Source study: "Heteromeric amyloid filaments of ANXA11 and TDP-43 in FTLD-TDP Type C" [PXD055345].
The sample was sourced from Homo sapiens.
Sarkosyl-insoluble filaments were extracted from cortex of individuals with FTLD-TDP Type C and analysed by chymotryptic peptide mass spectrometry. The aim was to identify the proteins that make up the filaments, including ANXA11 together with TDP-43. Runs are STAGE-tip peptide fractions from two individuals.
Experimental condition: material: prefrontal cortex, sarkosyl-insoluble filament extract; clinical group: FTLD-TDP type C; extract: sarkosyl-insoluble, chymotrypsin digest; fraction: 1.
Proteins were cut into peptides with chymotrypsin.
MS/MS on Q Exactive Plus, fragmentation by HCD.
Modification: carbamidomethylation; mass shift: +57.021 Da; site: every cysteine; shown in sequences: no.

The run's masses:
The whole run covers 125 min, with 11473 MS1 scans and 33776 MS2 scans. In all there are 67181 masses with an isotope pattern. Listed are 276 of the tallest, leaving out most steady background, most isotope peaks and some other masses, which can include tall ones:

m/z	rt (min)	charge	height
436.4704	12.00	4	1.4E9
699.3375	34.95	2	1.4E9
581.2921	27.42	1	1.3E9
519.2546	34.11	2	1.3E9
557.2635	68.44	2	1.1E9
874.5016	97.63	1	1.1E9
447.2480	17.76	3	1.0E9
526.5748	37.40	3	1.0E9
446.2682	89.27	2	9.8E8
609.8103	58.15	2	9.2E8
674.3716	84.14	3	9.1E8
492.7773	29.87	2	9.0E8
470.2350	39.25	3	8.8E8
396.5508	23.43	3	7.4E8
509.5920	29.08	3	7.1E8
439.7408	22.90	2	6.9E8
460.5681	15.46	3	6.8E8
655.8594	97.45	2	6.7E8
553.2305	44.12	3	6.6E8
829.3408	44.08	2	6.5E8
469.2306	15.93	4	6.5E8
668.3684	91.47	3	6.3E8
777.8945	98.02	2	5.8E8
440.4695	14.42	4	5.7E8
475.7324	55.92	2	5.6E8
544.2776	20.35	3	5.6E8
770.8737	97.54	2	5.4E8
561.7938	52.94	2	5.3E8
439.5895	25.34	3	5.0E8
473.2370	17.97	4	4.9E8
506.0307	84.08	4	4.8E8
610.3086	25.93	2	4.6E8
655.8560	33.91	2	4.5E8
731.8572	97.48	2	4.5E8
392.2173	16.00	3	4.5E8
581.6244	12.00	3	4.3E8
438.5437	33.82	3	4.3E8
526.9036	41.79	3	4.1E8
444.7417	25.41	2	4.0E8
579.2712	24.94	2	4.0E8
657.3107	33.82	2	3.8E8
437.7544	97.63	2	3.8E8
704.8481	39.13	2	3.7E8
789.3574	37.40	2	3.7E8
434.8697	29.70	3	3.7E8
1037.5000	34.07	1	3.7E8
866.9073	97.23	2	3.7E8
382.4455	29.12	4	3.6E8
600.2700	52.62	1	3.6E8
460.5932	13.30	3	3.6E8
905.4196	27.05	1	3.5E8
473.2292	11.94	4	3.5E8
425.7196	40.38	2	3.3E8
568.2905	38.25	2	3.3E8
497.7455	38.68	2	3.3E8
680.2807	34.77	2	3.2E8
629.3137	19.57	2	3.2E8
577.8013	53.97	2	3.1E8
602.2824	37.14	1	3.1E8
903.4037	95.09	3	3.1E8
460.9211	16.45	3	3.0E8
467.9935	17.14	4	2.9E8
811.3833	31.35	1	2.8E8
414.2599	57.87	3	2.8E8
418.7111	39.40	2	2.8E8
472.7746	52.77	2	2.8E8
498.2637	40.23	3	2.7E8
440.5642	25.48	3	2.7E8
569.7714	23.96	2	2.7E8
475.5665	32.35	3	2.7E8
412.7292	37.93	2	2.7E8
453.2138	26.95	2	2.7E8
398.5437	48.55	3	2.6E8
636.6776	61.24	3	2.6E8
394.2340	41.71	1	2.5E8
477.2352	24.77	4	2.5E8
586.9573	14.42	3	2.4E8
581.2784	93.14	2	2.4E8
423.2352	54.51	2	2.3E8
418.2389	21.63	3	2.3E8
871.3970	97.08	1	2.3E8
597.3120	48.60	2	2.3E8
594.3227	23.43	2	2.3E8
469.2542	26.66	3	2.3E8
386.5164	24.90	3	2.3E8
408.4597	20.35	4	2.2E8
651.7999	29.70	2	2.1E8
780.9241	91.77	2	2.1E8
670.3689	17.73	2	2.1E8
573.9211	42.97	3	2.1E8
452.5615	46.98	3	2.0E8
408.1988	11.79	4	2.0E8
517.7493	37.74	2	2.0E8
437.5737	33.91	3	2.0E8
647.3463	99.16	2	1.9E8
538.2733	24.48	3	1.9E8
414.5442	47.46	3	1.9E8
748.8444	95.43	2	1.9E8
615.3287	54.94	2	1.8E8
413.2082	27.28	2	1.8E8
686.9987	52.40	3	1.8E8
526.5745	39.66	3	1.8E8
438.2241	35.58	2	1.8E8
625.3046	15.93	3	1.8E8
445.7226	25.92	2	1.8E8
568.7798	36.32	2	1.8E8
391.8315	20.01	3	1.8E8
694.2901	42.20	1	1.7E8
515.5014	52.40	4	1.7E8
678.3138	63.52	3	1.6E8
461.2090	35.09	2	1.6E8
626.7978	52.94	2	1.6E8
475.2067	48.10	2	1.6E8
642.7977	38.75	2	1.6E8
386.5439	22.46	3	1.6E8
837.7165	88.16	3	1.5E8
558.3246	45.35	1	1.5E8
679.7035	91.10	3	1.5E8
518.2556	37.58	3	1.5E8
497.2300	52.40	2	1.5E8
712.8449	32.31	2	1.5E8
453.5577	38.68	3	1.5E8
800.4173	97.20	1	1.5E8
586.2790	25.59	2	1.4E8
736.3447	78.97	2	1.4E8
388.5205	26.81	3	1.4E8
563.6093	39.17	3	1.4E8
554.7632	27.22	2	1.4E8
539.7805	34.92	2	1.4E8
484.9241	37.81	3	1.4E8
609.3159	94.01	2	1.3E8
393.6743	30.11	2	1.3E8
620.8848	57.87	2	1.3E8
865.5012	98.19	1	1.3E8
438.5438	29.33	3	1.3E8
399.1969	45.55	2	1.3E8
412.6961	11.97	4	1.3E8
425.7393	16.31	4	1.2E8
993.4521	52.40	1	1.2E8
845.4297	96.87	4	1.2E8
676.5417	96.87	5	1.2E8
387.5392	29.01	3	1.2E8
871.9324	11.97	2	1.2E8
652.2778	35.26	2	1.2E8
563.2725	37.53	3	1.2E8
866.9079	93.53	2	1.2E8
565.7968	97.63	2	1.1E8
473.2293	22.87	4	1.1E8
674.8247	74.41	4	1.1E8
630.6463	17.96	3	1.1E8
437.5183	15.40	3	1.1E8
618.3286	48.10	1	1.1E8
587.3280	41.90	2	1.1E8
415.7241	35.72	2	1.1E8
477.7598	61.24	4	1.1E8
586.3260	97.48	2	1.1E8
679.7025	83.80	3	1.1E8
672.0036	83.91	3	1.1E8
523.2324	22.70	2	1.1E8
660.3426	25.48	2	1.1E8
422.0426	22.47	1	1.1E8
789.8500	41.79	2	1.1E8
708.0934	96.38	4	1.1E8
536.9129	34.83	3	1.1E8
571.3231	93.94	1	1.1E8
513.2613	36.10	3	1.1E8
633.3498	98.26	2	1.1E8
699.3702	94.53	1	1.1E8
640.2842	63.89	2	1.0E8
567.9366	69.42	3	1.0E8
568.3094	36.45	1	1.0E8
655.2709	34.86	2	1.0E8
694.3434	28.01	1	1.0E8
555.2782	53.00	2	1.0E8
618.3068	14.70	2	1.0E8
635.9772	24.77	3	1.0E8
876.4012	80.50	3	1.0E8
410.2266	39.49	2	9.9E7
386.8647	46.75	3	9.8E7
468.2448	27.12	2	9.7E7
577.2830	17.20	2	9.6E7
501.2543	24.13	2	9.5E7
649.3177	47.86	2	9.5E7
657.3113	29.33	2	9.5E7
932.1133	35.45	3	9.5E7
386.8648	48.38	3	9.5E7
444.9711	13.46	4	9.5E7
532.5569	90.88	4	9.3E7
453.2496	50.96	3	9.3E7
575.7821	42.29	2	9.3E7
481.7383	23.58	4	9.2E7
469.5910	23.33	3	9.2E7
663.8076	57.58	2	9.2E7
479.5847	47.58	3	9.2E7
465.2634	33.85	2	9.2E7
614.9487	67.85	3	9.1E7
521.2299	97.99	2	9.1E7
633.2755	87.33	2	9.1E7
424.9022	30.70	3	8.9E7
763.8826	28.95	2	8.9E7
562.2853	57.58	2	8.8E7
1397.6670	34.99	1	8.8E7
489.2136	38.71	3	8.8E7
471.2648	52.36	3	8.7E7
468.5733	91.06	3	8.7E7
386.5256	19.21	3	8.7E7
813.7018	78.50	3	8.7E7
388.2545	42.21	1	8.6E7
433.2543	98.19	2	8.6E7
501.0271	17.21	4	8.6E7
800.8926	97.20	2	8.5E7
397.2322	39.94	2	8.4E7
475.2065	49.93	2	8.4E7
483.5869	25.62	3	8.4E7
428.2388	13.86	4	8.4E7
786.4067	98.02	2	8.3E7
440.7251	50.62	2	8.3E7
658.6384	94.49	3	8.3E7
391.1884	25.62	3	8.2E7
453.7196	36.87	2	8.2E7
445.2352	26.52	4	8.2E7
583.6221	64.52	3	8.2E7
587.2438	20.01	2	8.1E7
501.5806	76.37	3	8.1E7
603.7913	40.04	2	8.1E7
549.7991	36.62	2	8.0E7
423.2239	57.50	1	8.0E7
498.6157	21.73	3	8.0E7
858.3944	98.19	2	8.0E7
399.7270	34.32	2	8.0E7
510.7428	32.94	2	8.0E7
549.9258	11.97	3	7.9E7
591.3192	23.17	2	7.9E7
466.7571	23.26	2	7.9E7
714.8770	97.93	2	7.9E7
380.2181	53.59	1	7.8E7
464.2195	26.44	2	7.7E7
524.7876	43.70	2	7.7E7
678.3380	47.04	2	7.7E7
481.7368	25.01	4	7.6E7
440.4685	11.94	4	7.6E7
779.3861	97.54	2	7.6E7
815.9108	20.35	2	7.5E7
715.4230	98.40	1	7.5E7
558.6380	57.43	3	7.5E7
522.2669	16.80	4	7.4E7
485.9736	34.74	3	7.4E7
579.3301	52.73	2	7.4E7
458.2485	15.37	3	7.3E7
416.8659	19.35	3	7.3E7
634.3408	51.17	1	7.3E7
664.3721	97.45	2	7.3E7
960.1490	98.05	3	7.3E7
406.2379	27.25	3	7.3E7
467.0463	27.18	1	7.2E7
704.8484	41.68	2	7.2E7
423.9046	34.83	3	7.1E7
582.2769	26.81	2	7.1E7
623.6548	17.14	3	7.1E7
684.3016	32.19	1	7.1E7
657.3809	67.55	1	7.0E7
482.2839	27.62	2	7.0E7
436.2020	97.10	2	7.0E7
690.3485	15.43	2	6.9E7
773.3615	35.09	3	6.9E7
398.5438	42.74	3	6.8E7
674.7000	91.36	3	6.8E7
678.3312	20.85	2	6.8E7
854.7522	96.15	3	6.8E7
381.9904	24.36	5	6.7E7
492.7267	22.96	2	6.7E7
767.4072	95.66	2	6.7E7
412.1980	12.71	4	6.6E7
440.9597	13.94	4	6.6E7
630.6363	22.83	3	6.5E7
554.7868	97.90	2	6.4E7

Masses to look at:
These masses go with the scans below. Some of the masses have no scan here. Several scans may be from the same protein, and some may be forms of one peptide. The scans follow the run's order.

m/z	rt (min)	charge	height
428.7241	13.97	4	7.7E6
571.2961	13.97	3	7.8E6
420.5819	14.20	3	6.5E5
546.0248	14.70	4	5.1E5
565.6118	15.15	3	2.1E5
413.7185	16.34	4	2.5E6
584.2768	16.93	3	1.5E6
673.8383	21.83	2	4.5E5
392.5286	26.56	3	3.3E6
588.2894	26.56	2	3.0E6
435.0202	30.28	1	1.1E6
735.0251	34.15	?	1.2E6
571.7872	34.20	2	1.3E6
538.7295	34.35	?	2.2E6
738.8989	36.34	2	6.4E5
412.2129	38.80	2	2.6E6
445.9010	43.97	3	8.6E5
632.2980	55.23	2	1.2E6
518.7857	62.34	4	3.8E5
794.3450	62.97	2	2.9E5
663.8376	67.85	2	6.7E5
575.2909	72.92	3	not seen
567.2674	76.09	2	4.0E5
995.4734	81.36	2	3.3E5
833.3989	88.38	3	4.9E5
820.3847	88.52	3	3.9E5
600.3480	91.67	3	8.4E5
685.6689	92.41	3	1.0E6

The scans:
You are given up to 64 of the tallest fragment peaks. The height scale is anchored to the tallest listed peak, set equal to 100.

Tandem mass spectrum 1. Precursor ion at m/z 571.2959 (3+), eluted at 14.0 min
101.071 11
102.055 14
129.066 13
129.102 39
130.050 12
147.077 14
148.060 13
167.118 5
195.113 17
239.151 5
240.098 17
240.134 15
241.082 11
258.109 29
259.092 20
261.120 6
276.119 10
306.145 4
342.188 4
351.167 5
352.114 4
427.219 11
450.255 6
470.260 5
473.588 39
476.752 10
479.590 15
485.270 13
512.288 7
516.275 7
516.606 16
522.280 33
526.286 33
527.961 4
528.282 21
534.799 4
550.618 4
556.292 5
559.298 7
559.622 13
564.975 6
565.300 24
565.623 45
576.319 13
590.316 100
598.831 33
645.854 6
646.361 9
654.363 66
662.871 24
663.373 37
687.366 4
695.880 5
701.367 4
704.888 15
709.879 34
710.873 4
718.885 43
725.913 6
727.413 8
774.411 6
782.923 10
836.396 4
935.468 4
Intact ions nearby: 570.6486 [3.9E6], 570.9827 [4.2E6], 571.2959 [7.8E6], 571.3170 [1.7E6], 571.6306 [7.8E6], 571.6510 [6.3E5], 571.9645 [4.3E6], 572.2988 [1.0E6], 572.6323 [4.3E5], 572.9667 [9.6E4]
Proposed peptides:
1) GGARPREEVVQKEQE, probability 0.99
Source protein: Eukaryotic translation initiation factor 4H (EIF4H, Q15056)
Assignments: b(11)++ at 590.316; b(12)++ at 654.363; p-NH3+++ at 565.623; b(13)++ at 718.885; b(13)-H2O++ at 709.879; b(10)++ at 526.286; y(2)-H2O+ at 258.109; y(2)-NH3+ at 259.092; imm(E) at 102.055; int VQKE at 485.270; int GA at 129.066; y(1)+ at 148.060; y(1)-H2O+ at 130.050; imm(Q) at 101.071; b(8)++ at 427.219; y(2)+ at 276.119; b(9)++ at 476.752; b(12)-NH3++ M+1 at 646.361; b(12)-NH3++ at 645.854; b(8)-NH3+ at 836.396; b(9)-NH3+ at 935.468; b(4)+ at 342.188

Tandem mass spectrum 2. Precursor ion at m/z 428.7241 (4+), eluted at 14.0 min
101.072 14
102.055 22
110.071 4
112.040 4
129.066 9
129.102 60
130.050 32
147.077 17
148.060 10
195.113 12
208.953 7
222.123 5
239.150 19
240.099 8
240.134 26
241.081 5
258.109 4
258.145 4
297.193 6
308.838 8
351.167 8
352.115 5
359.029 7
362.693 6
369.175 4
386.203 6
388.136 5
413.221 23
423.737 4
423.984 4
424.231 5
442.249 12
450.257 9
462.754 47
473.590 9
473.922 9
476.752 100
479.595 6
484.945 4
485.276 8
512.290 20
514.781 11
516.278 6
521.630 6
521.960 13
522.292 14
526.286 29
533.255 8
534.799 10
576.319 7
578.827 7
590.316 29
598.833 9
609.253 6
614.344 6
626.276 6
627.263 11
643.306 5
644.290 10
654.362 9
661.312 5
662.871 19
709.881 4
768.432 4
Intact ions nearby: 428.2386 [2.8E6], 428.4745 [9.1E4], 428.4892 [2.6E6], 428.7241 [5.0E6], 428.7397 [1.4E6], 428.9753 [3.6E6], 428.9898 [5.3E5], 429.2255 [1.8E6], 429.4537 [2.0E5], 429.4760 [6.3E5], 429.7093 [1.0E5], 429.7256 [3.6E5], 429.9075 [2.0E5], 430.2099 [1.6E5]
The same neutral mass as scan 1, in a different charge state and at about the same time. Recurring here: scan 1's b(9)++, b(10)++, b(11)++, b(12)++ and y(1)+.
Proposed peptides:
1) GGARPREEVVQKEQE, probability 0.99
Source protein: Eukaryotic translation initiation factor 4H (EIF4H, Q15056)
Assignments: b(9)++ at 476.752; y(1)-H2O+ at 130.050; b(11)++ at 590.316; b(10)++ at 526.286; imm(E) at 102.055; imm(Q) at 101.072; y(1)+ at 148.060; y(5)-NH3+ at 644.290; b(12)++ at 654.362; int VQKE at 485.276; y(4)+ at 533.255; int QKE at 386.203; b(13)+++ at 479.595; b(7)++ at 362.693; y(5)+ at 661.312; y(5)-H2O+ at 643.306; y(3)-NH3+ at 388.136; y(2)-H2O+ at 258.109; b(13)-H2O++ at 709.881

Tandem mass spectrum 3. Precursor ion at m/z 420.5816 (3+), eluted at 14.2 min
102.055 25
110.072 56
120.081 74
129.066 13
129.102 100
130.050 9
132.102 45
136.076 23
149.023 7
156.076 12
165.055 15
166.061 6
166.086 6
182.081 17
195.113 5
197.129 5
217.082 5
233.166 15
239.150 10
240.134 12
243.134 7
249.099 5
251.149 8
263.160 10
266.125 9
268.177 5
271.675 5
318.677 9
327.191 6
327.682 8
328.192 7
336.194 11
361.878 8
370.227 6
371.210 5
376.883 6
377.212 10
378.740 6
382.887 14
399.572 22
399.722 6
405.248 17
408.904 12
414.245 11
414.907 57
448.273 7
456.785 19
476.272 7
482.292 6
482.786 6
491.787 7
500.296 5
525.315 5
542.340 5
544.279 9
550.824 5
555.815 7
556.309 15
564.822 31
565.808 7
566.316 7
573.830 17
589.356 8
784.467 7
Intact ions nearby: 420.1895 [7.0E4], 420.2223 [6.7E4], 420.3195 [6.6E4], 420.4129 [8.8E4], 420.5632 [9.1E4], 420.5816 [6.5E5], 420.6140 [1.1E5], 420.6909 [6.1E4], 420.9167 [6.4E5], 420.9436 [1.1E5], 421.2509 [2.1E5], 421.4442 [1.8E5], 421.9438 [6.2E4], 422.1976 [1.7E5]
Proposed peptides:
1) KREKEIKSEL, probability 0.99
Source protein: DNA-dependent protein kinase catalytic subunit (PRKDC, P78527)
Assignments: p-NH3+++ at 414.907; y(1)+ at 132.102; b(9)++ at 564.822; imm(E) at 102.055; b(7)++ at 456.785; b(9)-NH3++ at 556.309; b(3)+ at 414.245; b(5)++ at 336.194; b(4)-NH3++ at 263.160; y(5)+ at 589.356; b(5)-NH3++ at 327.682; b(9)-H2O++ at 555.815; y(9)++ at 566.316; y(4)+ at 476.272; b(6)+ at 784.467; b(8)-NH3++ at 491.787; y(2)-H2O+ at 243.134; b(7)-NH3++ at 448.273; b(5)-H2O++ at 327.191; b(4)-NH3+ at 525.315; b(4)++ at 271.675; b(4)+ at 542.340; b(2)-NH3+ at 268.177; b(8)++ at 500.296

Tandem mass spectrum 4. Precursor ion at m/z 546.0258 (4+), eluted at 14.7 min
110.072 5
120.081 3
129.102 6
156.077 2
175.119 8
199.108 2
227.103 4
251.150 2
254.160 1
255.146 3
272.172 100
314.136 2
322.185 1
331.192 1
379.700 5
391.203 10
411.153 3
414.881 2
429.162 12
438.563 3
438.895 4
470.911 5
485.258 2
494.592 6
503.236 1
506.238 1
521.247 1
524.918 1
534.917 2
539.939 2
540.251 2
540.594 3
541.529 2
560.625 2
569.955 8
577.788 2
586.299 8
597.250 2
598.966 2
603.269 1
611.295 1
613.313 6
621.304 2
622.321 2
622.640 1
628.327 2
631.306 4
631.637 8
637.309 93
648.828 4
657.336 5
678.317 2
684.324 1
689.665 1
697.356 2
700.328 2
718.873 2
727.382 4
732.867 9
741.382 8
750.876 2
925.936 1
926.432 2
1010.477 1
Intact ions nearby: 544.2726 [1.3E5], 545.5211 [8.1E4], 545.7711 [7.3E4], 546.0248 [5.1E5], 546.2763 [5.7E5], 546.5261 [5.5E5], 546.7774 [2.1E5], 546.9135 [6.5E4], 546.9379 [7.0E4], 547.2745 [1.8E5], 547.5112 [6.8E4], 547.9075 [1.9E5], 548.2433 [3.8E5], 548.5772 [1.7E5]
Proposed peptides:
1) RAGTTRDARADAAPAPESDPR, probability 0.99
Source protein: Diacylglycerol kinase theta (DGKQ, P52824)
Assignments: y(2)+ at 272.172; b(19)+++ at 637.309; int PESD at 429.162; b(11)+++ at 391.203; b(15)-NH3++ at 732.867; b(11)++ at 586.299; b(17)+++ at 569.955; y(1)+ at 175.119; b(15)++ at 741.382; b(15)+++ at 494.592; b(14)+++ at 470.911; b(13)++ at 657.336; b(7)++ at 379.700; b(13)-NH3++ at 648.828; int PE at 227.103; b(13)+++ M+1 at 438.895; y(2)-NH3+ at 255.146; b(13)+++ at 438.563; b(12)+++ at 414.881; int PAPESD at 597.250; b(11)-NH3++ at 577.788; int PE-CO at 199.108; b(18)+++ at 598.966; y(6)+ at 700.328; int PES at 314.136; b(14)-NH3++ at 697.356; b(6)++ at 322.185; y(5)+ at 603.269; y(2)-H2O+ at 254.160

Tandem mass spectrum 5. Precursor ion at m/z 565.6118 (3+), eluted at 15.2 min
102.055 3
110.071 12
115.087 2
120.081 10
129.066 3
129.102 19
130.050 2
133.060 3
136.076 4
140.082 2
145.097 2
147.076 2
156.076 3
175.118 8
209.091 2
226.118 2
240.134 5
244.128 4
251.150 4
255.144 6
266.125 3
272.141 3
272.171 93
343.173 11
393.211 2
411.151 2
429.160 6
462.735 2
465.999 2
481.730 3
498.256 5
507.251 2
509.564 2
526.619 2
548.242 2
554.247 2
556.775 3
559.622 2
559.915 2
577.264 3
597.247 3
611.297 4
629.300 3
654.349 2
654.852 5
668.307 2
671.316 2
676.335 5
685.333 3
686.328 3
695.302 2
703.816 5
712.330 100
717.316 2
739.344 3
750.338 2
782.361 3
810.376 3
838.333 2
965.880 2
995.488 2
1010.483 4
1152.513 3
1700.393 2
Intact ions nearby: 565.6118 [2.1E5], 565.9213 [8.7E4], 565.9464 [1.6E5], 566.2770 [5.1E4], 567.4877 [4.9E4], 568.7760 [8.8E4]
Against scan 4, the neutral mass is about 486.26 Da lighter. The peaks in common include scan 4's y(1)+ and y(2)+. Shifted by that mass, divided by the ion's charge: scan 4's b(15)++ to 498.256 (b(10)++ here).
Proposed peptides:
1) RDARADAAPAPESDPR, probability 0.99
Source protein: Diacylglycerol kinase theta (DGKQ, P52824)
Assignments: b(14)++ at 712.330; y(2)+ at 272.171; b(3)+ at 343.173; y(1)+ at 175.118; y(2)-NH3+ at 255.144; int PESD at 429.160; b(10)++ at 498.256; int AAP at 240.134; b(14)-NH3++ at 703.816; b(12)++ at 611.297; y(10)+ at 1010.483; b(7)-NH3+ at 739.344; b(2)+ at 272.141; b(6)+ at 685.333; imm(E) at 102.055; int PAPESD at 597.247; b(8)-NH3+ at 810.376; y(11)-H2O++ at 554.247; b(6)-NH3+ at 668.307; b(9)++ at 462.735; b(10)+ at 995.488

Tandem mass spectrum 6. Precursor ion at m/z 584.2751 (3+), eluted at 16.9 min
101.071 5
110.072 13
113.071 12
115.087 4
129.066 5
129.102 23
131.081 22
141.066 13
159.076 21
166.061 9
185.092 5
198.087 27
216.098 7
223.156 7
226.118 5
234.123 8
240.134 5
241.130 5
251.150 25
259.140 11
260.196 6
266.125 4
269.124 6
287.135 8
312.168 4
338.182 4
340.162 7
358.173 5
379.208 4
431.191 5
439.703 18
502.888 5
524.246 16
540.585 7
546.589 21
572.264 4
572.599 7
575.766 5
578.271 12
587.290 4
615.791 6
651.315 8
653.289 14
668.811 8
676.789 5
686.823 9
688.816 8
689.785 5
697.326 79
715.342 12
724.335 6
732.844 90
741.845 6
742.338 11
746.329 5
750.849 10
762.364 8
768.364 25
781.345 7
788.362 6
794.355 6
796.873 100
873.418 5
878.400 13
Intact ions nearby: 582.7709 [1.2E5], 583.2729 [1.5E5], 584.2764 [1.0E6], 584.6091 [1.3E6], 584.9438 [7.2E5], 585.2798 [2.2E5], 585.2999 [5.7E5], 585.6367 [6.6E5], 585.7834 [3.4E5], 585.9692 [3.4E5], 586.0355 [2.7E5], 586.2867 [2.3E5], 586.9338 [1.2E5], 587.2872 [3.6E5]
Proposed peptides:
1) GTGAAGNRTSPQEGERY, probability 0.99
Source protein: DNA-dependent protein kinase catalytic subunit (PRKDC, P78527)
Assignments: y(15)++ at 796.873; y(13)++ at 732.844; y(12)++ at 697.326; b(3)-H2O+ at 198.087; y(14)++ at 768.364; a(2)+ at 131.081; b(2)+ at 159.076; y(7)++ at 439.703; y(4)+ at 524.246; y(5)+ at 653.289; y(7)+ at 878.400; b(2)-H2O+ at 141.066; p-H2O+++ at 578.271; a(4)+ at 259.140; y(12)-NH3++ at 688.816; b(4)+ at 287.135; y(11)++ at 668.811; y(6)+ at 781.345; b(3)+ at 216.098; b(5)-H2O+ at 340.162; y(13)-NH3++ at 724.335; y(15)-NH3++ at 788.362; b(4)-H2O+ at 269.124; y(7)-NH3++ at 431.191; int PQ at 226.118; int GA at 129.066; b(10)+ at 873.418; imm(Q) at 101.071; int SP at 185.092; b(5)+ at 358.173; y(2)+ at 338.182

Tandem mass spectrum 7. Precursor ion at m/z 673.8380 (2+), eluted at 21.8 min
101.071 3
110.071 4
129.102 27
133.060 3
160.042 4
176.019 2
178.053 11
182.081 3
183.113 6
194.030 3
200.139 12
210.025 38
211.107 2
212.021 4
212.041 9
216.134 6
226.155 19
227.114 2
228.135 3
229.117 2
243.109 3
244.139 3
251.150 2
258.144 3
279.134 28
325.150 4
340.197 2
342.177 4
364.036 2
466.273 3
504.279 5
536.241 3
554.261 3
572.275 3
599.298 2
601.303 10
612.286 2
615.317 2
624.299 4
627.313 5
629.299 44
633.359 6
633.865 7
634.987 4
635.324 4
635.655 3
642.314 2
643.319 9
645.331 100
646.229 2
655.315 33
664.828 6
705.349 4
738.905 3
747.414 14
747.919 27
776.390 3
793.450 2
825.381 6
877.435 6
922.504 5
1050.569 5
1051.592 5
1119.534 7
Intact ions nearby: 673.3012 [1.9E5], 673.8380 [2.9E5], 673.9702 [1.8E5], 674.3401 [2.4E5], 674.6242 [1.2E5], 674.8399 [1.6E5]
Proposed peptides:
1) QVNQTASNPKPY, probability 0.99
Source protein: DmX-like protein 2 (DMXL2, Q8TDJ6)
Assignments: y(2)+ at 279.134; a(2)+ at 200.139; y(5)-NH3+ at 601.303; y(10)+ at 1119.534; p-H2O++ at 664.828; y(8)+ at 877.435; b(8)-H2O+ at 825.381; y(4)+ at 504.279; b(6)-H2O+ at 624.299; y(6)+ at 705.349; b(3)+ at 342.177; b(3)-NH3+ at 325.150; b(5)-NH3+ at 554.261; y(7)+ at 776.390; y(1)+ at 182.081; b(2)+ at 228.135; a(1)+ at 101.071; b(2)-NH3+ at 211.107; int NPK at 340.197; b(6)+ at 642.314

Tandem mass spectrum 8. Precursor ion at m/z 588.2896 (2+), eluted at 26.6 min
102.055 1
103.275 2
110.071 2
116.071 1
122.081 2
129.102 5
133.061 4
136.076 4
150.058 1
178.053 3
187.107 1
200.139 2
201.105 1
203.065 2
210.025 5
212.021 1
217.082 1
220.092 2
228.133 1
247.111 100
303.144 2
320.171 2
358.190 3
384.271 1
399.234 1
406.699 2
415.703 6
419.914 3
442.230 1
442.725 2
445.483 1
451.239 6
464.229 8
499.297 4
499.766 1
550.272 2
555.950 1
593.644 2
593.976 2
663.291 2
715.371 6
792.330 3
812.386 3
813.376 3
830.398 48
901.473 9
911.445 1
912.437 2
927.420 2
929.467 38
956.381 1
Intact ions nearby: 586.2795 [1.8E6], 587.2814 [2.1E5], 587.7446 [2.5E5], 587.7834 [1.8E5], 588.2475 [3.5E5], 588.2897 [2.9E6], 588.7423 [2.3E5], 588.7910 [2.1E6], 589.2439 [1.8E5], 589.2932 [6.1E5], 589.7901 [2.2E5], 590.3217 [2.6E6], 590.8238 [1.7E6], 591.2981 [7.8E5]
Proposed peptides:
1) RVKDSEDVPM, probability 0.85
2) RVKDTDDVPM, probability 0.05
Assignments for the first candidate: y(2)+ at 247.111; b(7)+ at 830.398; b(8)+ at 929.467; a(8)+ at 901.473; b(7)++ at 415.703; b(6)+ at 715.371; b(4)+ at 499.297; b(7)-H2O+ at 812.386; b(6)++ at 358.190; b(7)-NH3+ at 813.376; b(7)-H2O++ at 406.699; int DS at 203.065; b(8)-NH3+ at 912.437; b(3)+ at 384.271; y(1)+ at 150.058; int SE at 217.082; imm(E) at 102.055

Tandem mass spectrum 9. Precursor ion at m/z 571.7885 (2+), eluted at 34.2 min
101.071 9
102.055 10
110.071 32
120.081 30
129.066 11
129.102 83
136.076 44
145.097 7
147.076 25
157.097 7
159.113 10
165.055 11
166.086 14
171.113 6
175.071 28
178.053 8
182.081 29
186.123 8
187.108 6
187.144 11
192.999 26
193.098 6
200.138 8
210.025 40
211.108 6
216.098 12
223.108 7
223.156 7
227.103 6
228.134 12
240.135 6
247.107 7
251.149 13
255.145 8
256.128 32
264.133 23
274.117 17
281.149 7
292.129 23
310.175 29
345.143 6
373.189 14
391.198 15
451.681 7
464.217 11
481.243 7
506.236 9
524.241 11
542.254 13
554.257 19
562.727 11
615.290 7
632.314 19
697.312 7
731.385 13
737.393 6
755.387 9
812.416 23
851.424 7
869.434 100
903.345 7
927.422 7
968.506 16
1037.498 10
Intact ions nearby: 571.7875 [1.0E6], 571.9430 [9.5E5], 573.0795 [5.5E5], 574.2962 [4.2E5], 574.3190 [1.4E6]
Proposed peptides:
1) SSVGGGSSTIKY, probability 0.99
Source protein: Keratin, type II cytoskeletal 6A (KRT6A, P02538) (or a close relative), a common contaminant
Assignments: y(9)+ at 869.434; imm(Y) at 136.076; b(3)-H2O+ at 256.128; y(2)+ at 310.175; y(1)+ at 182.081; b(2)+ at 175.071; a(2)+ at 147.076; y(8)+ at 812.416; y(10)+ at 968.506; y(7)+ at 755.387; b(11)++ at 481.243; y(9)-H2O+ at 851.424; y(7)-H2O+ at 737.393

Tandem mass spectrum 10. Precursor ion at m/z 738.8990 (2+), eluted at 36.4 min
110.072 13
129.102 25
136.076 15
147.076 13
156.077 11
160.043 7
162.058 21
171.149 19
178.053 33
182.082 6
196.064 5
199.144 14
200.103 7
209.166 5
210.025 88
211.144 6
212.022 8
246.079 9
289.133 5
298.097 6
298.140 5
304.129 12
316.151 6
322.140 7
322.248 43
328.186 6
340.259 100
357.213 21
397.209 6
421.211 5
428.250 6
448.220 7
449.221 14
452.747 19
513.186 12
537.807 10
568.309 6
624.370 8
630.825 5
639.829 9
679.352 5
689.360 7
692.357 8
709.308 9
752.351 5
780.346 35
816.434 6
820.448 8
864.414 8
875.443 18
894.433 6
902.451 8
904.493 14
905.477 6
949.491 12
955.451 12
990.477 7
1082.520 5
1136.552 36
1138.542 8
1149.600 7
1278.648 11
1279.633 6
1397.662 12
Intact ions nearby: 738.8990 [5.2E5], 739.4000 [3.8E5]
Proposed peptides:
1) VVESIEKSRESTL, probability 0.90
Source protein: Rho GTPase-activating protein 35 (ARHGAP35, Q9NRY4)
Assignments: a(2)+ at 171.149; y(4)+ at 449.221; b(2)+ at 199.144; y(8)+ at 949.491; y(11)+ at 1278.648; y(11)++ at 639.829; y(7)+ at 820.448; y(6)+ at 692.357; y(12)++ at 689.360; y(10)+ at 1149.600; b(4)-H2O+ at 397.209; b(3)+ at 328.186; y(11)-H2O++ at 630.825

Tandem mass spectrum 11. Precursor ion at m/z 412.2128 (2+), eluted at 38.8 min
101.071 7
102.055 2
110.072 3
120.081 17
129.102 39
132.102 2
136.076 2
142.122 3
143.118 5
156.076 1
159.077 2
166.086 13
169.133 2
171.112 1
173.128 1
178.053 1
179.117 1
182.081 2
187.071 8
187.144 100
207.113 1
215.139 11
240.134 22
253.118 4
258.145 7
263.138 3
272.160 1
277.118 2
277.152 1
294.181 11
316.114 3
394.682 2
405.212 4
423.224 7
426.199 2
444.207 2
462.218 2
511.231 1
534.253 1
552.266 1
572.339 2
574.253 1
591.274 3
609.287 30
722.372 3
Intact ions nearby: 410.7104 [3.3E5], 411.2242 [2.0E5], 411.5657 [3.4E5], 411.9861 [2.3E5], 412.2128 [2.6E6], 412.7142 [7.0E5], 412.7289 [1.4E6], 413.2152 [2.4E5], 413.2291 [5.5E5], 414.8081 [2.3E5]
Proposed peptides:
1) TLGEEKF, probability 0.99
Source protein: T-complex protein 1 subunit zeta (CCT6A, P40227) (or a close relative)
Assignments: a(2)+ at 187.144; y(5)+ at 609.287; int EK-H2O at 240.134; imm(F) at 120.081; y(1)+ at 166.086; y(2)+ at 294.181; b(2)+ at 215.139; int GE at 187.071; y(3)+ at 423.224; int EK at 258.145; int LG-CO at 143.118; y(3)-H2O+ at 405.212; int GEE at 316.114; y(6)+ at 722.372; y(5)-H2O+ at 591.274; int GE-CO at 159.077; int GEEK at 444.207; imm(E) at 102.055; y(4)-H2O+ at 534.253; b(3)+ at 272.160; y(4)+ at 552.266; y(2)-NH3+ at 277.152; int LG at 171.112

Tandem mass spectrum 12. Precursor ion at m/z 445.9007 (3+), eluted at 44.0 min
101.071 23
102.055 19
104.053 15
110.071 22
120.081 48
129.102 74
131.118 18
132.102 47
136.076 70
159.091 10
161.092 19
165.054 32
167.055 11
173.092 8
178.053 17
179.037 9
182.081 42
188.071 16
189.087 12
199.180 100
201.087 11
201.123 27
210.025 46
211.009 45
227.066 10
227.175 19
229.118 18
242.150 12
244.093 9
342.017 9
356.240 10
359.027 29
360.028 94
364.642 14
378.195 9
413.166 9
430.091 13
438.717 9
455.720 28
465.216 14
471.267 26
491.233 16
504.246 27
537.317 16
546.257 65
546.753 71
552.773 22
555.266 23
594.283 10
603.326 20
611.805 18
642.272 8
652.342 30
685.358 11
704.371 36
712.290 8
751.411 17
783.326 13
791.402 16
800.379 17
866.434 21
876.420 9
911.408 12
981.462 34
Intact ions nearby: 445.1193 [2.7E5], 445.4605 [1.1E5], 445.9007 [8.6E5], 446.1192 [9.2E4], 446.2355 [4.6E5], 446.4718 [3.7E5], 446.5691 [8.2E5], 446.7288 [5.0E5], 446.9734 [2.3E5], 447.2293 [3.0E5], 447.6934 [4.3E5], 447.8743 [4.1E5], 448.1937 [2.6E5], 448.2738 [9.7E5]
Proposed peptides:
1) LLQDDVDRAKY, probability 0.99
Source protein: DNA-dependent protein kinase catalytic subunit (PRKDC, P78527)
Assignments: a(2)+ at 199.180; y(9)-NH3++ at 546.753; imm(Y) at 136.076; y(9)-H2O++ at 546.257; y(1)+ at 182.081; y(8)+ at 981.462; y(5)+ at 652.342; int DRAK at 471.267; y(9)++ at 555.266; imm(Q) at 101.071; y(7)+ at 866.434; b(2)+ at 227.175; y(10)++ at 611.805; y(6)+ at 751.411; y(4)+ at 537.317; y(8)++ at 491.233; int RAK at 356.240

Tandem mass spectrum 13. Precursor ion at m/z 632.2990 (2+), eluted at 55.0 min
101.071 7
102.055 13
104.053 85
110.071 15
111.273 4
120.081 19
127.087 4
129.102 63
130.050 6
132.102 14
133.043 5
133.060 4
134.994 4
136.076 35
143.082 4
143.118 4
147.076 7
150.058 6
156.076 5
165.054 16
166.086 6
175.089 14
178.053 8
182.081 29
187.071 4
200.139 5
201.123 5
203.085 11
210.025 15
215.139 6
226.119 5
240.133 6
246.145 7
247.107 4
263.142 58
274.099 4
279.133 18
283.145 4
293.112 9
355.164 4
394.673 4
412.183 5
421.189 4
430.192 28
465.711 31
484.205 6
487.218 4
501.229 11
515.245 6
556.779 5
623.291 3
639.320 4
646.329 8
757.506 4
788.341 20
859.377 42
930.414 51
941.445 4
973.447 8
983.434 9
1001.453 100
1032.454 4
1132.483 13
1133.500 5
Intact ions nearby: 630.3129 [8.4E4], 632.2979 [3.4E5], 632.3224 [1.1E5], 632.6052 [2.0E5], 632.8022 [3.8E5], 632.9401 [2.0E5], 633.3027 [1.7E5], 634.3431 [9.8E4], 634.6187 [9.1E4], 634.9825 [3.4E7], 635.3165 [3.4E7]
Proposed peptides:
1) KAEDASGEAAAML, probability 0.99
Source protein: Solute carrier family 12 member 5 (SLC12A5, Q9H2X9)
Assignments: b(11)+ at 1001.453; imm(M) at 104.053; y(2)+ at 263.142; b(10)+ at 930.414; b(9)+ at 859.377; b(10)++ at 465.711; b(9)++ at 430.192; b(8)+ at 788.341; int AM-CO at 175.089; y(1)+ at 132.102; b(12)+ at 1132.483; imm(E) at 102.055; int AM at 203.085; b(11)++ at 501.229; b(11)-H2O+ at 983.434; b(5)+ at 515.245; b(2)+ at 200.139; int DA at 187.071; b(8)++ at 394.673; int AA at 143.082; b(9)-H2O++ at 421.189; p-H2O++ at 623.291

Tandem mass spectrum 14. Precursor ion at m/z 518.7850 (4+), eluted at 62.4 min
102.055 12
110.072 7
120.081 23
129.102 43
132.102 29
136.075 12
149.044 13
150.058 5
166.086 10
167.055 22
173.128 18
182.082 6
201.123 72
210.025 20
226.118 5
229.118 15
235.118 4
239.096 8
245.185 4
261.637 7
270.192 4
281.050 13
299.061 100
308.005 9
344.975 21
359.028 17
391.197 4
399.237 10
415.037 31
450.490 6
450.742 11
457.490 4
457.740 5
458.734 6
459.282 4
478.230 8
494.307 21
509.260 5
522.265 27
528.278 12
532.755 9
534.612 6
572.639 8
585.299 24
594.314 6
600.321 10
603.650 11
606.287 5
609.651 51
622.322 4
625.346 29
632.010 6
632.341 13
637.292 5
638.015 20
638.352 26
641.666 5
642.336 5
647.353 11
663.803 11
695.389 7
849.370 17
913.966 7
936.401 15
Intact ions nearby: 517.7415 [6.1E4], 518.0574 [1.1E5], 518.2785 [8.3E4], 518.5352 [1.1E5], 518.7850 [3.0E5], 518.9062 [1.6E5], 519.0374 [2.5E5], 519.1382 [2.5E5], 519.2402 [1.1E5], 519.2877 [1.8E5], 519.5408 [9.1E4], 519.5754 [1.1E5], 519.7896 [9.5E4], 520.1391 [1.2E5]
Proposed peptides:
1) RLEEGPPHTKNWRPQLL at M+1, probability 0.99
Source protein: Solute carrier family 12 member 5 (SLC12A5, Q9H2X9) (or a close relative)
Assignments: b(15)+++ at 609.651; y(1)+ at 132.102; y(10)-NH3++ at 638.352; b(5)+ at 585.299; imm(E) at 102.055; b(4)+ at 528.278; b(16)+++ at 647.353; b(3)+ at 399.237; y(11)++ at 695.389; imm(H) at 110.072; b(15)++ at 913.966; b(8)++ at 458.734; b(13)+++ at 534.612; b(9)++ at 509.260; b(2)+ at 270.192; y(2)+ at 245.185

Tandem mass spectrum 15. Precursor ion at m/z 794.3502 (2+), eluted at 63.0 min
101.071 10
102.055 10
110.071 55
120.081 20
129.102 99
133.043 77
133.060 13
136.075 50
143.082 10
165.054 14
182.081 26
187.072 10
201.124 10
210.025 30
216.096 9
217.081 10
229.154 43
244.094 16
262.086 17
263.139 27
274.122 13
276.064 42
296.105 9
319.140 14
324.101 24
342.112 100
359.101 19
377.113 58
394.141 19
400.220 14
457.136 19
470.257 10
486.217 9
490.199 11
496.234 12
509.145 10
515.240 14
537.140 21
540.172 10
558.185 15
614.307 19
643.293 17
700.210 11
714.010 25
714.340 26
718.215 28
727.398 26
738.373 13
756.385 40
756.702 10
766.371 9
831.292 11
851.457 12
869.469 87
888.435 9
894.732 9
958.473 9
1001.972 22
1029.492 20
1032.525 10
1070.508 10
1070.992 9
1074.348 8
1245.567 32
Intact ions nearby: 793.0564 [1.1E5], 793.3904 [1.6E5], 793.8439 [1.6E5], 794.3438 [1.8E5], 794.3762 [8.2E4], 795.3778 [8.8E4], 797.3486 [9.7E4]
Proposed peptides:
1) AAKEDQLLCTDCY at M+1, probability 0.90
Source protein: Four and a half LIM domains protein 2 (FHL2, Q14192)
Assignments: y(2)+ at 342.112; b(8)+ at 869.469; imm(C(cam)) at 133.043; int CTD at 377.113; imm(Y) at 136.075; b(7)+ at 756.385; b(11)+ at 1245.567; y(5)+ at 718.215; y(1)+ at 182.081; y(2)-H2O+ at 324.101; int CTDC at 537.140; b(9)+ at 1029.492; int CTD-H2O at 359.101; y(3)+ at 457.136; b(6)+ at 643.293; y(4)+ at 558.185; b(5)+ at 515.240; b(4)+ at 400.220; b(7)-H2O+ at 738.373; b(8)-H2O+ at 851.457; y(6)+ at 831.292; y(5)-H2O+ at 700.210; imm(Q) at 101.071; b(2)+ at 143.082; y(4)-H2O+ at 540.172; int DQLL at 470.257; imm(E) at 102.055; int EDQL at 486.217

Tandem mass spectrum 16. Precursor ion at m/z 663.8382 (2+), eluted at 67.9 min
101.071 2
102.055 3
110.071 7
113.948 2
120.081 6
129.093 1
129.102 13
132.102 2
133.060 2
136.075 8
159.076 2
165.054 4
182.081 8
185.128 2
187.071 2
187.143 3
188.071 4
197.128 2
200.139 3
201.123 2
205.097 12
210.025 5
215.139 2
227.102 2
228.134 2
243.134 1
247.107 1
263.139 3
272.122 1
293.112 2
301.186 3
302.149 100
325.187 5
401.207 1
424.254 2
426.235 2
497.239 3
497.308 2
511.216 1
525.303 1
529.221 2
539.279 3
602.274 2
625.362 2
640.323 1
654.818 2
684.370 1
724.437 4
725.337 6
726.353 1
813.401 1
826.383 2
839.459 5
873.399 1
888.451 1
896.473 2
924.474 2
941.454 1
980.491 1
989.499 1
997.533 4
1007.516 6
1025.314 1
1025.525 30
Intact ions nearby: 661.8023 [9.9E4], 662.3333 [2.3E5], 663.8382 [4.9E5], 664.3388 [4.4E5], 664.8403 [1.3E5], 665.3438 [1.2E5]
Proposed peptides:
1) KATPVQVDGEPW, probability 0.99
Source protein: Diacylglycerol kinase theta (DGKQ, P52824)
Assignments: y(2)+ at 302.149; b(10)+ at 1025.525; y(1)+ at 205.097; b(10)-H2O+ at 1007.516; int PVQ at 325.187; b(8)+ at 839.459; b(7)+ at 724.437; a(10)+ at 997.533; b(3)+ at 301.186; int PVQVD at 539.279; imm(E) at 102.055; b(2)+ at 200.139; int GE at 187.071; int PVQV at 424.254; b(9)+ at 896.473; b(5)+ at 497.308; int GE-CO at 159.076; b(6)+ at 625.362; imm(Q) at 101.071; int EP at 227.102; int VQ at 228.134; int TPVQ at 426.235; int PV at 197.128; int VDG at 272.122

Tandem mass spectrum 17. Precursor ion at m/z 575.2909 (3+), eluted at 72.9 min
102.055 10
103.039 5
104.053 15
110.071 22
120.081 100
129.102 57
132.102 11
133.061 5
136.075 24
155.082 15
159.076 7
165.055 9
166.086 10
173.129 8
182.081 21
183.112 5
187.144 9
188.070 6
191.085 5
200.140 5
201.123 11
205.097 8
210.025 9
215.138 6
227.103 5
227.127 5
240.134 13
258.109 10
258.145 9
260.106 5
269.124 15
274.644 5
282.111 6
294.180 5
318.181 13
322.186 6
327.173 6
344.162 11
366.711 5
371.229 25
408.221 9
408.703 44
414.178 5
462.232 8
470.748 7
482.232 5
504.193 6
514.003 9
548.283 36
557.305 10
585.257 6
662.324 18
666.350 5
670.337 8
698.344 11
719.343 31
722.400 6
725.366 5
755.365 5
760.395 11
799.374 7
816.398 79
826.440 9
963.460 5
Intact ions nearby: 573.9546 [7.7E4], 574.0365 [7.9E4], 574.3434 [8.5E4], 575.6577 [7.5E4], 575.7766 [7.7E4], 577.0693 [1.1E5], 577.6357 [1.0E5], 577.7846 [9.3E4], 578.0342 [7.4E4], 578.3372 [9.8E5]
Proposed peptides:
1) VTKNVSMFPGNPERF at M+1, probability 0.98
Source protein: Solute carrier family 12 member 5 (SLC12A5, Q9H2X9)
Assignments: imm(F) at 120.081; y(7)+ at 816.398; y(7)++ at 408.703; y(4)+ at 548.283; y(6)+ at 719.343; y(5)+ at 662.324; int PG at 155.082; int PGN at 269.124; imm(M) at 104.053; b(7)+ at 760.395; b(2)+ at 201.123; y(1)+ at 166.086; imm(E) at 102.055; a(2)+ at 173.129; y(7)-NH3+ at 799.374; y(2)+ at 322.186; y(8)+ at 963.460; int PE at 227.103; b(2)-H2O+ at 183.112; y(4)++ at 274.644; y(8)++ at 482.232

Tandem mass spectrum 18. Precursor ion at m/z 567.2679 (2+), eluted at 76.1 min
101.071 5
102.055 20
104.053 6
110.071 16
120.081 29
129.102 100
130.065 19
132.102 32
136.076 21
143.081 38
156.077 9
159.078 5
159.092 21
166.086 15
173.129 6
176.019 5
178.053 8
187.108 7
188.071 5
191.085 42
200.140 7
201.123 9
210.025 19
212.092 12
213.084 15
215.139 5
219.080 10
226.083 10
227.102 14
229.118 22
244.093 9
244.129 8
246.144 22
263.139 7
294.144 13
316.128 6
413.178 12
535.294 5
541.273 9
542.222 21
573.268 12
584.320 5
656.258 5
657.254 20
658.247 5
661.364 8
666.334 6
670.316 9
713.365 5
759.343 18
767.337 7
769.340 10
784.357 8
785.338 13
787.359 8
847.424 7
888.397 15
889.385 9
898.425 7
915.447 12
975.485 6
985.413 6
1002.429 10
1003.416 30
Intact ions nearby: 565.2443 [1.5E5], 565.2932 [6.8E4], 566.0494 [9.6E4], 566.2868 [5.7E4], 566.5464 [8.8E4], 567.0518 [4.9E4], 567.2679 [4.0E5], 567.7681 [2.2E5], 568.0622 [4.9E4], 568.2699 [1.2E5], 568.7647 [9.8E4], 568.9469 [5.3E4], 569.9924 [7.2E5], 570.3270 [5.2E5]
Proposed peptides:
1) SMKPEWENL, probability 0.99
Source protein: Solute carrier family 12 member 5 (SLC12A5, Q9H2X9)
Assignments: a(2)+ at 191.085; y(1)+ at 132.102; y(2)-NH3+ at 229.118; y(2)+ at 246.144; imm(W) at 159.092; int PEWE at 542.222; imm(E) at 102.055; b(6)+ at 759.343; b(7)+ at 888.397; y(7)+ at 915.447; b(5)+ at 573.268; int PEW at 413.178; b(2)+ at 219.080; b(8)+ at 1002.429; y(6)-H2O+ at 769.340; int KPEW at 541.273; y(6)+ at 787.359; y(7)-NH3+ at 898.425; imm(M) at 104.053; b(8)-NH3+ at 985.413

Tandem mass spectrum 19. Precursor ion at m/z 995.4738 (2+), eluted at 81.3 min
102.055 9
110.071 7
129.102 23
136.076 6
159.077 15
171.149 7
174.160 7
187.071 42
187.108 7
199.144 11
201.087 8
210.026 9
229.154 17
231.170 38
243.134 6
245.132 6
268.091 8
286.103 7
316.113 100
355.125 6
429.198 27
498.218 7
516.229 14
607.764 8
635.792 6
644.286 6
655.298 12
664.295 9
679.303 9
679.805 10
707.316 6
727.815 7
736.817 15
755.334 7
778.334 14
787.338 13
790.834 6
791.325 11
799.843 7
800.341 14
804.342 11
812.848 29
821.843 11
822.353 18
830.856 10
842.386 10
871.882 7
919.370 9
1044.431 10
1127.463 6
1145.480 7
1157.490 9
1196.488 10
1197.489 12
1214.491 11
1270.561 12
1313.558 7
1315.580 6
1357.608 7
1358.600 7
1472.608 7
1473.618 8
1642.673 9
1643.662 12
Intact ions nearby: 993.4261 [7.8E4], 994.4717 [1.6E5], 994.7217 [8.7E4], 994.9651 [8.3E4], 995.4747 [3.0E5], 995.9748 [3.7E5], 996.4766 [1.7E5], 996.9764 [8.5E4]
Proposed peptides:
1) DAELSQM[Oxidation]QTHISDTSVVL, probability 0.99
Source protein: Keratin, type II cytoskeletal 6A (KRT6A, P02538) (or a close relative), a common contaminant
Assignments: b(3)+ at 316.113; b(2)+ at 187.071; y(2)+ at 231.170; b(4)+ at 429.198; b(15)-NH3++ at 822.353; b(13)++ at 736.817; a(2)+ at 159.077; b(5)+ at 516.229; b(14)-H2O++ at 778.334; b(14)++ at 787.338; b(15)-NH3+ at 1643.662; b(11)+ at 1270.561; b(15)-H2O++ at 821.843; b(7)+ at 791.325; int VV at 199.144; b(15)++ at 830.856; b(12)++ M+1 at 679.805; b(12)++ at 679.303; b(15)-H2O+ at 1642.673; imm(E) at 102.055; b(10)+ at 1157.490; b(8)+ at 919.370; int AE at 201.087; b(13)+ M+1 at 1473.618; int VV-CO at 171.149; imm(H) at 110.071; b(12)+ M+1 at 1358.600; b(12)+ at 1357.608; b(16)-NH3++ at 871.882; int SV at 187.108; b(13)-H2O++ at 727.815; b(5)-H2O+ at 498.218; b(13)+ at 1472.608; b(11)++ at 635.792; int EL at 243.134; b(6)+ at 644.286

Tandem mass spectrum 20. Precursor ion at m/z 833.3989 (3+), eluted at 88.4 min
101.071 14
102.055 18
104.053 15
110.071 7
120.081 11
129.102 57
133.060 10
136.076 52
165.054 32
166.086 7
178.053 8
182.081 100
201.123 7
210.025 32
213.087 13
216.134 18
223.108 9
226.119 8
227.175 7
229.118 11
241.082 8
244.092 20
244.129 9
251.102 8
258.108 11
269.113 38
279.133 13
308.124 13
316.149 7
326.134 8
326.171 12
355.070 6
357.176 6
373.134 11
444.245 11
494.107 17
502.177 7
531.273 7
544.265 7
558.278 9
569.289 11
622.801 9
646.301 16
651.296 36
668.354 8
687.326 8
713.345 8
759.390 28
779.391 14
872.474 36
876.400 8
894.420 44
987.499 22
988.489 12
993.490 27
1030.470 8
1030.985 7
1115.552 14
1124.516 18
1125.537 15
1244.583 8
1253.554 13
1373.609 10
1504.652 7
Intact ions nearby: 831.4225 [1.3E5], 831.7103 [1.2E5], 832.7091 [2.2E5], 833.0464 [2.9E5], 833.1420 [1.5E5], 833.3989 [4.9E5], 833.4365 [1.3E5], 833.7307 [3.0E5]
Proposed peptides:
1) SKVESDLLDQEEMVDKPDIGSY at M+1, probability 0.90
Source protein: DmX-like protein 2 (DMXL2, Q8TDJ6)
Assignments: y(1)+ at 182.081; imm(Y) at 136.076; y(8)+ at 894.420; y(2)+ at 269.113; y(6)+ at 651.296; b(8)+ at 872.474; b(7)+ at 759.390; y(9)+ at 993.490; b(9)+ at 987.499; int DQ at 244.092; imm(E) at 102.055; y(10)+ at 1124.516; b(2)+ at 216.134; b(6)+ at 646.301; imm(M) at 104.053; y(7)+ at 779.391; imm(Q) at 101.071; b(10)+ at 1115.552; int PD at 213.087; y(3)-H2O+ at 308.124; y(11)+ at 1253.554; int PDI at 326.171; int QE at 258.108; int VE at 229.118; b(4)+ at 444.245; int DQE at 373.134; int DK at 244.129; b(11)++ at 622.801; b(10)++ at 558.278; y(3)+ at 326.134; b(11)+ at 1244.583; y(2)-H2O+ at 251.102; b(12)++ at 687.326; y(8)-H2O+ at 876.400; int VES at 316.149; int LL at 227.175; b(5)+ at 531.273; int DQEE at 502.177; int VE-CO at 201.123; int LDQ at 357.176

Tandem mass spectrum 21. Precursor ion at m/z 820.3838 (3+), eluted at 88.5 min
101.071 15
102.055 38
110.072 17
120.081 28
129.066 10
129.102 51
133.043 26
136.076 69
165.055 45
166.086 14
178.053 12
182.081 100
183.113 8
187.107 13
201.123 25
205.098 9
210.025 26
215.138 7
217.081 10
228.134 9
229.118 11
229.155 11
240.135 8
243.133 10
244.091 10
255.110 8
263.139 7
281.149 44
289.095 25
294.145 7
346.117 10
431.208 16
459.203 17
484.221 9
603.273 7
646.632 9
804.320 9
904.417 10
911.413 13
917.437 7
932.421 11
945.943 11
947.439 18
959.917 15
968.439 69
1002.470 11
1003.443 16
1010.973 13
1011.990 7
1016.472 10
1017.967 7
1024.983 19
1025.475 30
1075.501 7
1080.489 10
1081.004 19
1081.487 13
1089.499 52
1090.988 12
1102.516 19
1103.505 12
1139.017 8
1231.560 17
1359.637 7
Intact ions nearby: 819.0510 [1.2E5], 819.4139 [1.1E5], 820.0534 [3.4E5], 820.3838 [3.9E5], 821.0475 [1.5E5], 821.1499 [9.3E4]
Proposed peptides:
1) GACGLSEEKAVEKFGEENIEVY at M+1, probability 0.99
Source protein: Thioredoxin reductase 1, cytoplasmic (TXNRD1, Q16881)
Assignments: y(1)+ at 182.081; b(18)++ at 968.439; imm(Y) at 136.076; b(20)++ at 1089.499; y(2)+ at 281.149; imm(E) at 102.055; b(19)++ M+1 at 1025.475; imm(F) at 120.081; imm(C(cam)) at 133.043; b(3)+ at 289.095; int LS at 201.123; b(19)++ at 1024.983; b(11)+ at 1102.516; b(12)+ at 1231.560; b(5)+ at 459.203; b(10)+ at 1003.443; a(5)+ at 431.208; b(18)-NH3++ at 959.917; a(2)+ at 101.071; y(9)-H2O+ at 1081.487; b(17)++ at 911.413; b(9)+ at 932.421; int VE at 229.118; b(2)+ at 129.066; a(9)+ at 904.417; int IE at 243.133; b(19)-NH3++ at 1016.472; b(4)+ at 346.117; b(20)-H2O++ at 1080.489; int EN at 244.091; int SE at 217.081; int FG at 205.098; int NI at 228.134; b(8)+ at 804.320; int LS-H2O at 183.113; b(13)+ at 1359.637; y(2)-H2O+ at 263.139; int IE-CO at 215.138

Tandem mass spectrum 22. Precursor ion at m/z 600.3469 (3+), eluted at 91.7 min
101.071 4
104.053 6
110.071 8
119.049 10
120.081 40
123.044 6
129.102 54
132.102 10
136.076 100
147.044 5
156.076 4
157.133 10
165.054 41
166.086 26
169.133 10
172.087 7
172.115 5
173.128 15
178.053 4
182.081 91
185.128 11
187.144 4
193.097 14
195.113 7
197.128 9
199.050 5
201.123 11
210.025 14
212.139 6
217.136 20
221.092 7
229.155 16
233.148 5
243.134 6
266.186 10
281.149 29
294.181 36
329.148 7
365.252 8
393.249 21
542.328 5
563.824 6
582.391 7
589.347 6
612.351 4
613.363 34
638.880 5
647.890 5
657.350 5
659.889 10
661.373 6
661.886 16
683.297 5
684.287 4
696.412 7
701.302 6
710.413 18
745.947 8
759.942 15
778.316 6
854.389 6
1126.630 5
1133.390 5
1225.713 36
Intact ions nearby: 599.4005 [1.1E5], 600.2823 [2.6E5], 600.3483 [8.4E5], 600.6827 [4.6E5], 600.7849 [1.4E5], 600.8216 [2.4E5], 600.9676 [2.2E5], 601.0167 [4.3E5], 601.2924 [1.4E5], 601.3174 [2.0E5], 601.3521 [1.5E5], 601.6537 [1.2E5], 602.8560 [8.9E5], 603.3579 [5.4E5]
Proposed peptides:
1) SLKNVDKVLEVPPVVY, probability 0.99
Source protein: Cytosolic acyl coenzyme A thioester hydrolase (ACOT7, O00154)
Assignments: imm(Y) at 136.076; y(1)+ at 182.081; int VPP at 294.181; b(11)+ at 1225.713; b(11)++ at 613.363; y(2)+ at 281.149; int VPPV at 393.249; b(13)++ at 710.413; b(12)++ at 661.886; a(2)+ at 173.128; b(14)++ at 759.942; b(2)+ at 201.123; int VP-CO at 169.133; int VP at 197.128; int PP at 195.113; int LE at 243.134; b(10)++ at 563.824; b(6)+ at 657.350; b(5)+ at 542.328

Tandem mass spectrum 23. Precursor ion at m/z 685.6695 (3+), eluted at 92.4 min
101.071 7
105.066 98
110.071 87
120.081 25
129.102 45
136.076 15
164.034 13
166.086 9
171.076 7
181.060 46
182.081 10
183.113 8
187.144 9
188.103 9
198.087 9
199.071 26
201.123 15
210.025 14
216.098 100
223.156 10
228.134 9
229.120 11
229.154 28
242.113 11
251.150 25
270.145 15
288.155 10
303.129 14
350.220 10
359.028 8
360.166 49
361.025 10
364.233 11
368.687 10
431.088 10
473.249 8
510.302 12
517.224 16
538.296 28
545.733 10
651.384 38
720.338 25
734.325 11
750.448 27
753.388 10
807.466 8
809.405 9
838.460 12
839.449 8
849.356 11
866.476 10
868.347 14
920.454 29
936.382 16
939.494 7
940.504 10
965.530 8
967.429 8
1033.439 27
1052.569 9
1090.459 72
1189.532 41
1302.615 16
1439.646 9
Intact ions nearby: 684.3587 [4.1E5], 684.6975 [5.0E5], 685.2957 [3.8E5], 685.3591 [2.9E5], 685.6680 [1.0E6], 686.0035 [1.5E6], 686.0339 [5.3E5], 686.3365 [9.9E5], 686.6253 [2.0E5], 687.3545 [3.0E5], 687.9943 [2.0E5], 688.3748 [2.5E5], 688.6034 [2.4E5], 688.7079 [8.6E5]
Proposed peptides:
1) SQSSLIHLVGPSDCTLHGF, probability 0.99
Source protein: Cytosolic acyl coenzyme A thioester hydrolase (ACOT7, O00154)
Assignments: b(2)+ at 216.098; imm(H) at 110.071; y(10)+ at 1090.459; y(3)+ at 360.166; y(11)+ at 1189.532; y(17)++ at 920.454; y(9)+ at 1033.439; b(2)-NH3+ at 199.071; y(13)++ at 720.338; int IH at 251.150; imm(F) at 120.081; y(12)+ at 1302.615; y(8)+ at 936.382; y(9)++ at 517.224; int SSL-H2O at 270.145; int SL at 201.123; b(3)+ at 303.129; int GPS at 242.113; y(6)+ at 734.325; y(7)+ at 849.356; int LIH at 364.233; int HLV at 350.220; b(7)-NH3++ at 368.687; y(10)++ at 545.733; int SSL at 288.155; b(8)+ at 866.476; int IH-CO at 223.156; b(7)+ at 753.388; a(2)+ at 188.103; b(2)-H2O+ at 198.087; y(1)+ at 166.086; int SL-H2O at 183.113; y(4)+ at 473.249; imm(Q) at 101.071

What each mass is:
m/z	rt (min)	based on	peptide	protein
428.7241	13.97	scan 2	GGARPREEVVQKEQE	EIF4H
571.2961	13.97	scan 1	GGARPREEVVQKEQE	EIF4H
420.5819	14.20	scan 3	KREKEIKSEL	PRKDC
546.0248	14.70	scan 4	RAGTTRDARADAAPAPESDPR	DGKQ
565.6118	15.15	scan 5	RDARADAAPAPESDPR	DGKQ
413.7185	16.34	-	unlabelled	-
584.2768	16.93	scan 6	GTGAAGNRTSPQEGERY	PRKDC
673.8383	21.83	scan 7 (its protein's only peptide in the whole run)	QVNQTASNPKPY	DMXL2 (rests on one peptide)
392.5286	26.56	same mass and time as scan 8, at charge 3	RVKDSEDVPM	-
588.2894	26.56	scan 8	RVKDSEDVPM	-
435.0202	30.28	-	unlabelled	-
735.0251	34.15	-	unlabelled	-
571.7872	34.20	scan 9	SSVGGGSSTIKY	KRT6A (or a close relative), a contaminant
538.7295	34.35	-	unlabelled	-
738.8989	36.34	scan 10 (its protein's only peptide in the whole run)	VVESIEKSRESTL	ARHGAP35 (rests on one peptide)
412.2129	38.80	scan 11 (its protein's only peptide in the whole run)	TLGEEKF	CCT6A (or a close relative) (rests on one peptide)
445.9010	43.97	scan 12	LLQDDVDRAKY	PRKDC
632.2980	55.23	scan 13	KAEDASGEAAAML	SLC12A5
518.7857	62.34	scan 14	RLEEGPPHTKNWRPQLL at M+1	SLC12A5 (or a close relative)
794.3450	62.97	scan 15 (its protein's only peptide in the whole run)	AAKEDQLLCTDCY at M+1	FHL2 (rests on one peptide)
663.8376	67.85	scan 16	KATPVQVDGEPW	DGKQ
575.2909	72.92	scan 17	VTKNVSMFPGNPERF at M+1	SLC12A5
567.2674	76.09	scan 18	SMKPEWENL	SLC12A5
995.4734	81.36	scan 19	DAELSQM[Oxidation]QTHISDTSVVL	KRT6A (or a close relative), a contaminant
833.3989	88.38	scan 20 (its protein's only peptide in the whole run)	SKVESDLLDQEEMVDKPDIGSY at M+1	DMXL2 (rests on one peptide)
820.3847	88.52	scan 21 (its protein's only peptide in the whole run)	GACGLSEEKAVEKFGEENIEVY at M+1	TXNRD1 (rests on one peptide)
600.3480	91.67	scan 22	SLKNVDKVLEVPPVVY	ACOT7
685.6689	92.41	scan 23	SQSSLIHLVGPSDCTLHGF	ACOT7

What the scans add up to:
- Scans 3, 6 and 12: 3 peptides of DNA-dependent protein kinase catalytic subunit (PRKDC, P78527). These scans cover residues 1314-1330, 2752-2761 and 3091-3101 of its 4128 residues.
- Scans 4, 5 and 16: 3 peptides of Diacylglycerol kinase theta (DGKQ, P52824). These scans cover residues 883-894 and 922-942 of its 942 residues.
- Scans 7 and 20: 2 peptides of DmX-like protein 2 (DMXL2, Q8TDJ6). These scans cover residues 2103-2124 and 2834-2845 of its 3036 residues.
- Scans 9 and 19: 2 peptides of Keratin, type II cytoskeletal 6A (KRT6A, P02538), a common contaminant. These scans cover residues 303-320 and 540-551 of its 564 residues. Each could also come from a close relative.
- Scans 13, 14, 17 and 18: 4 peptides of Solute carrier family 12 member 5 (SLC12A5, Q9H2X9). These scans cover residues 238-250, 682-698, 830-844 and 1057-1065 of its 1139 residues. 1 of the peptides could also come from a close relative.
- Scans 22 and 23: 2 peptides of Cytosolic acyl coenzyme A thioester hydrolase (ACOT7, O00154). These scans cover residues 166-181 and 226-244 of its 380 residues.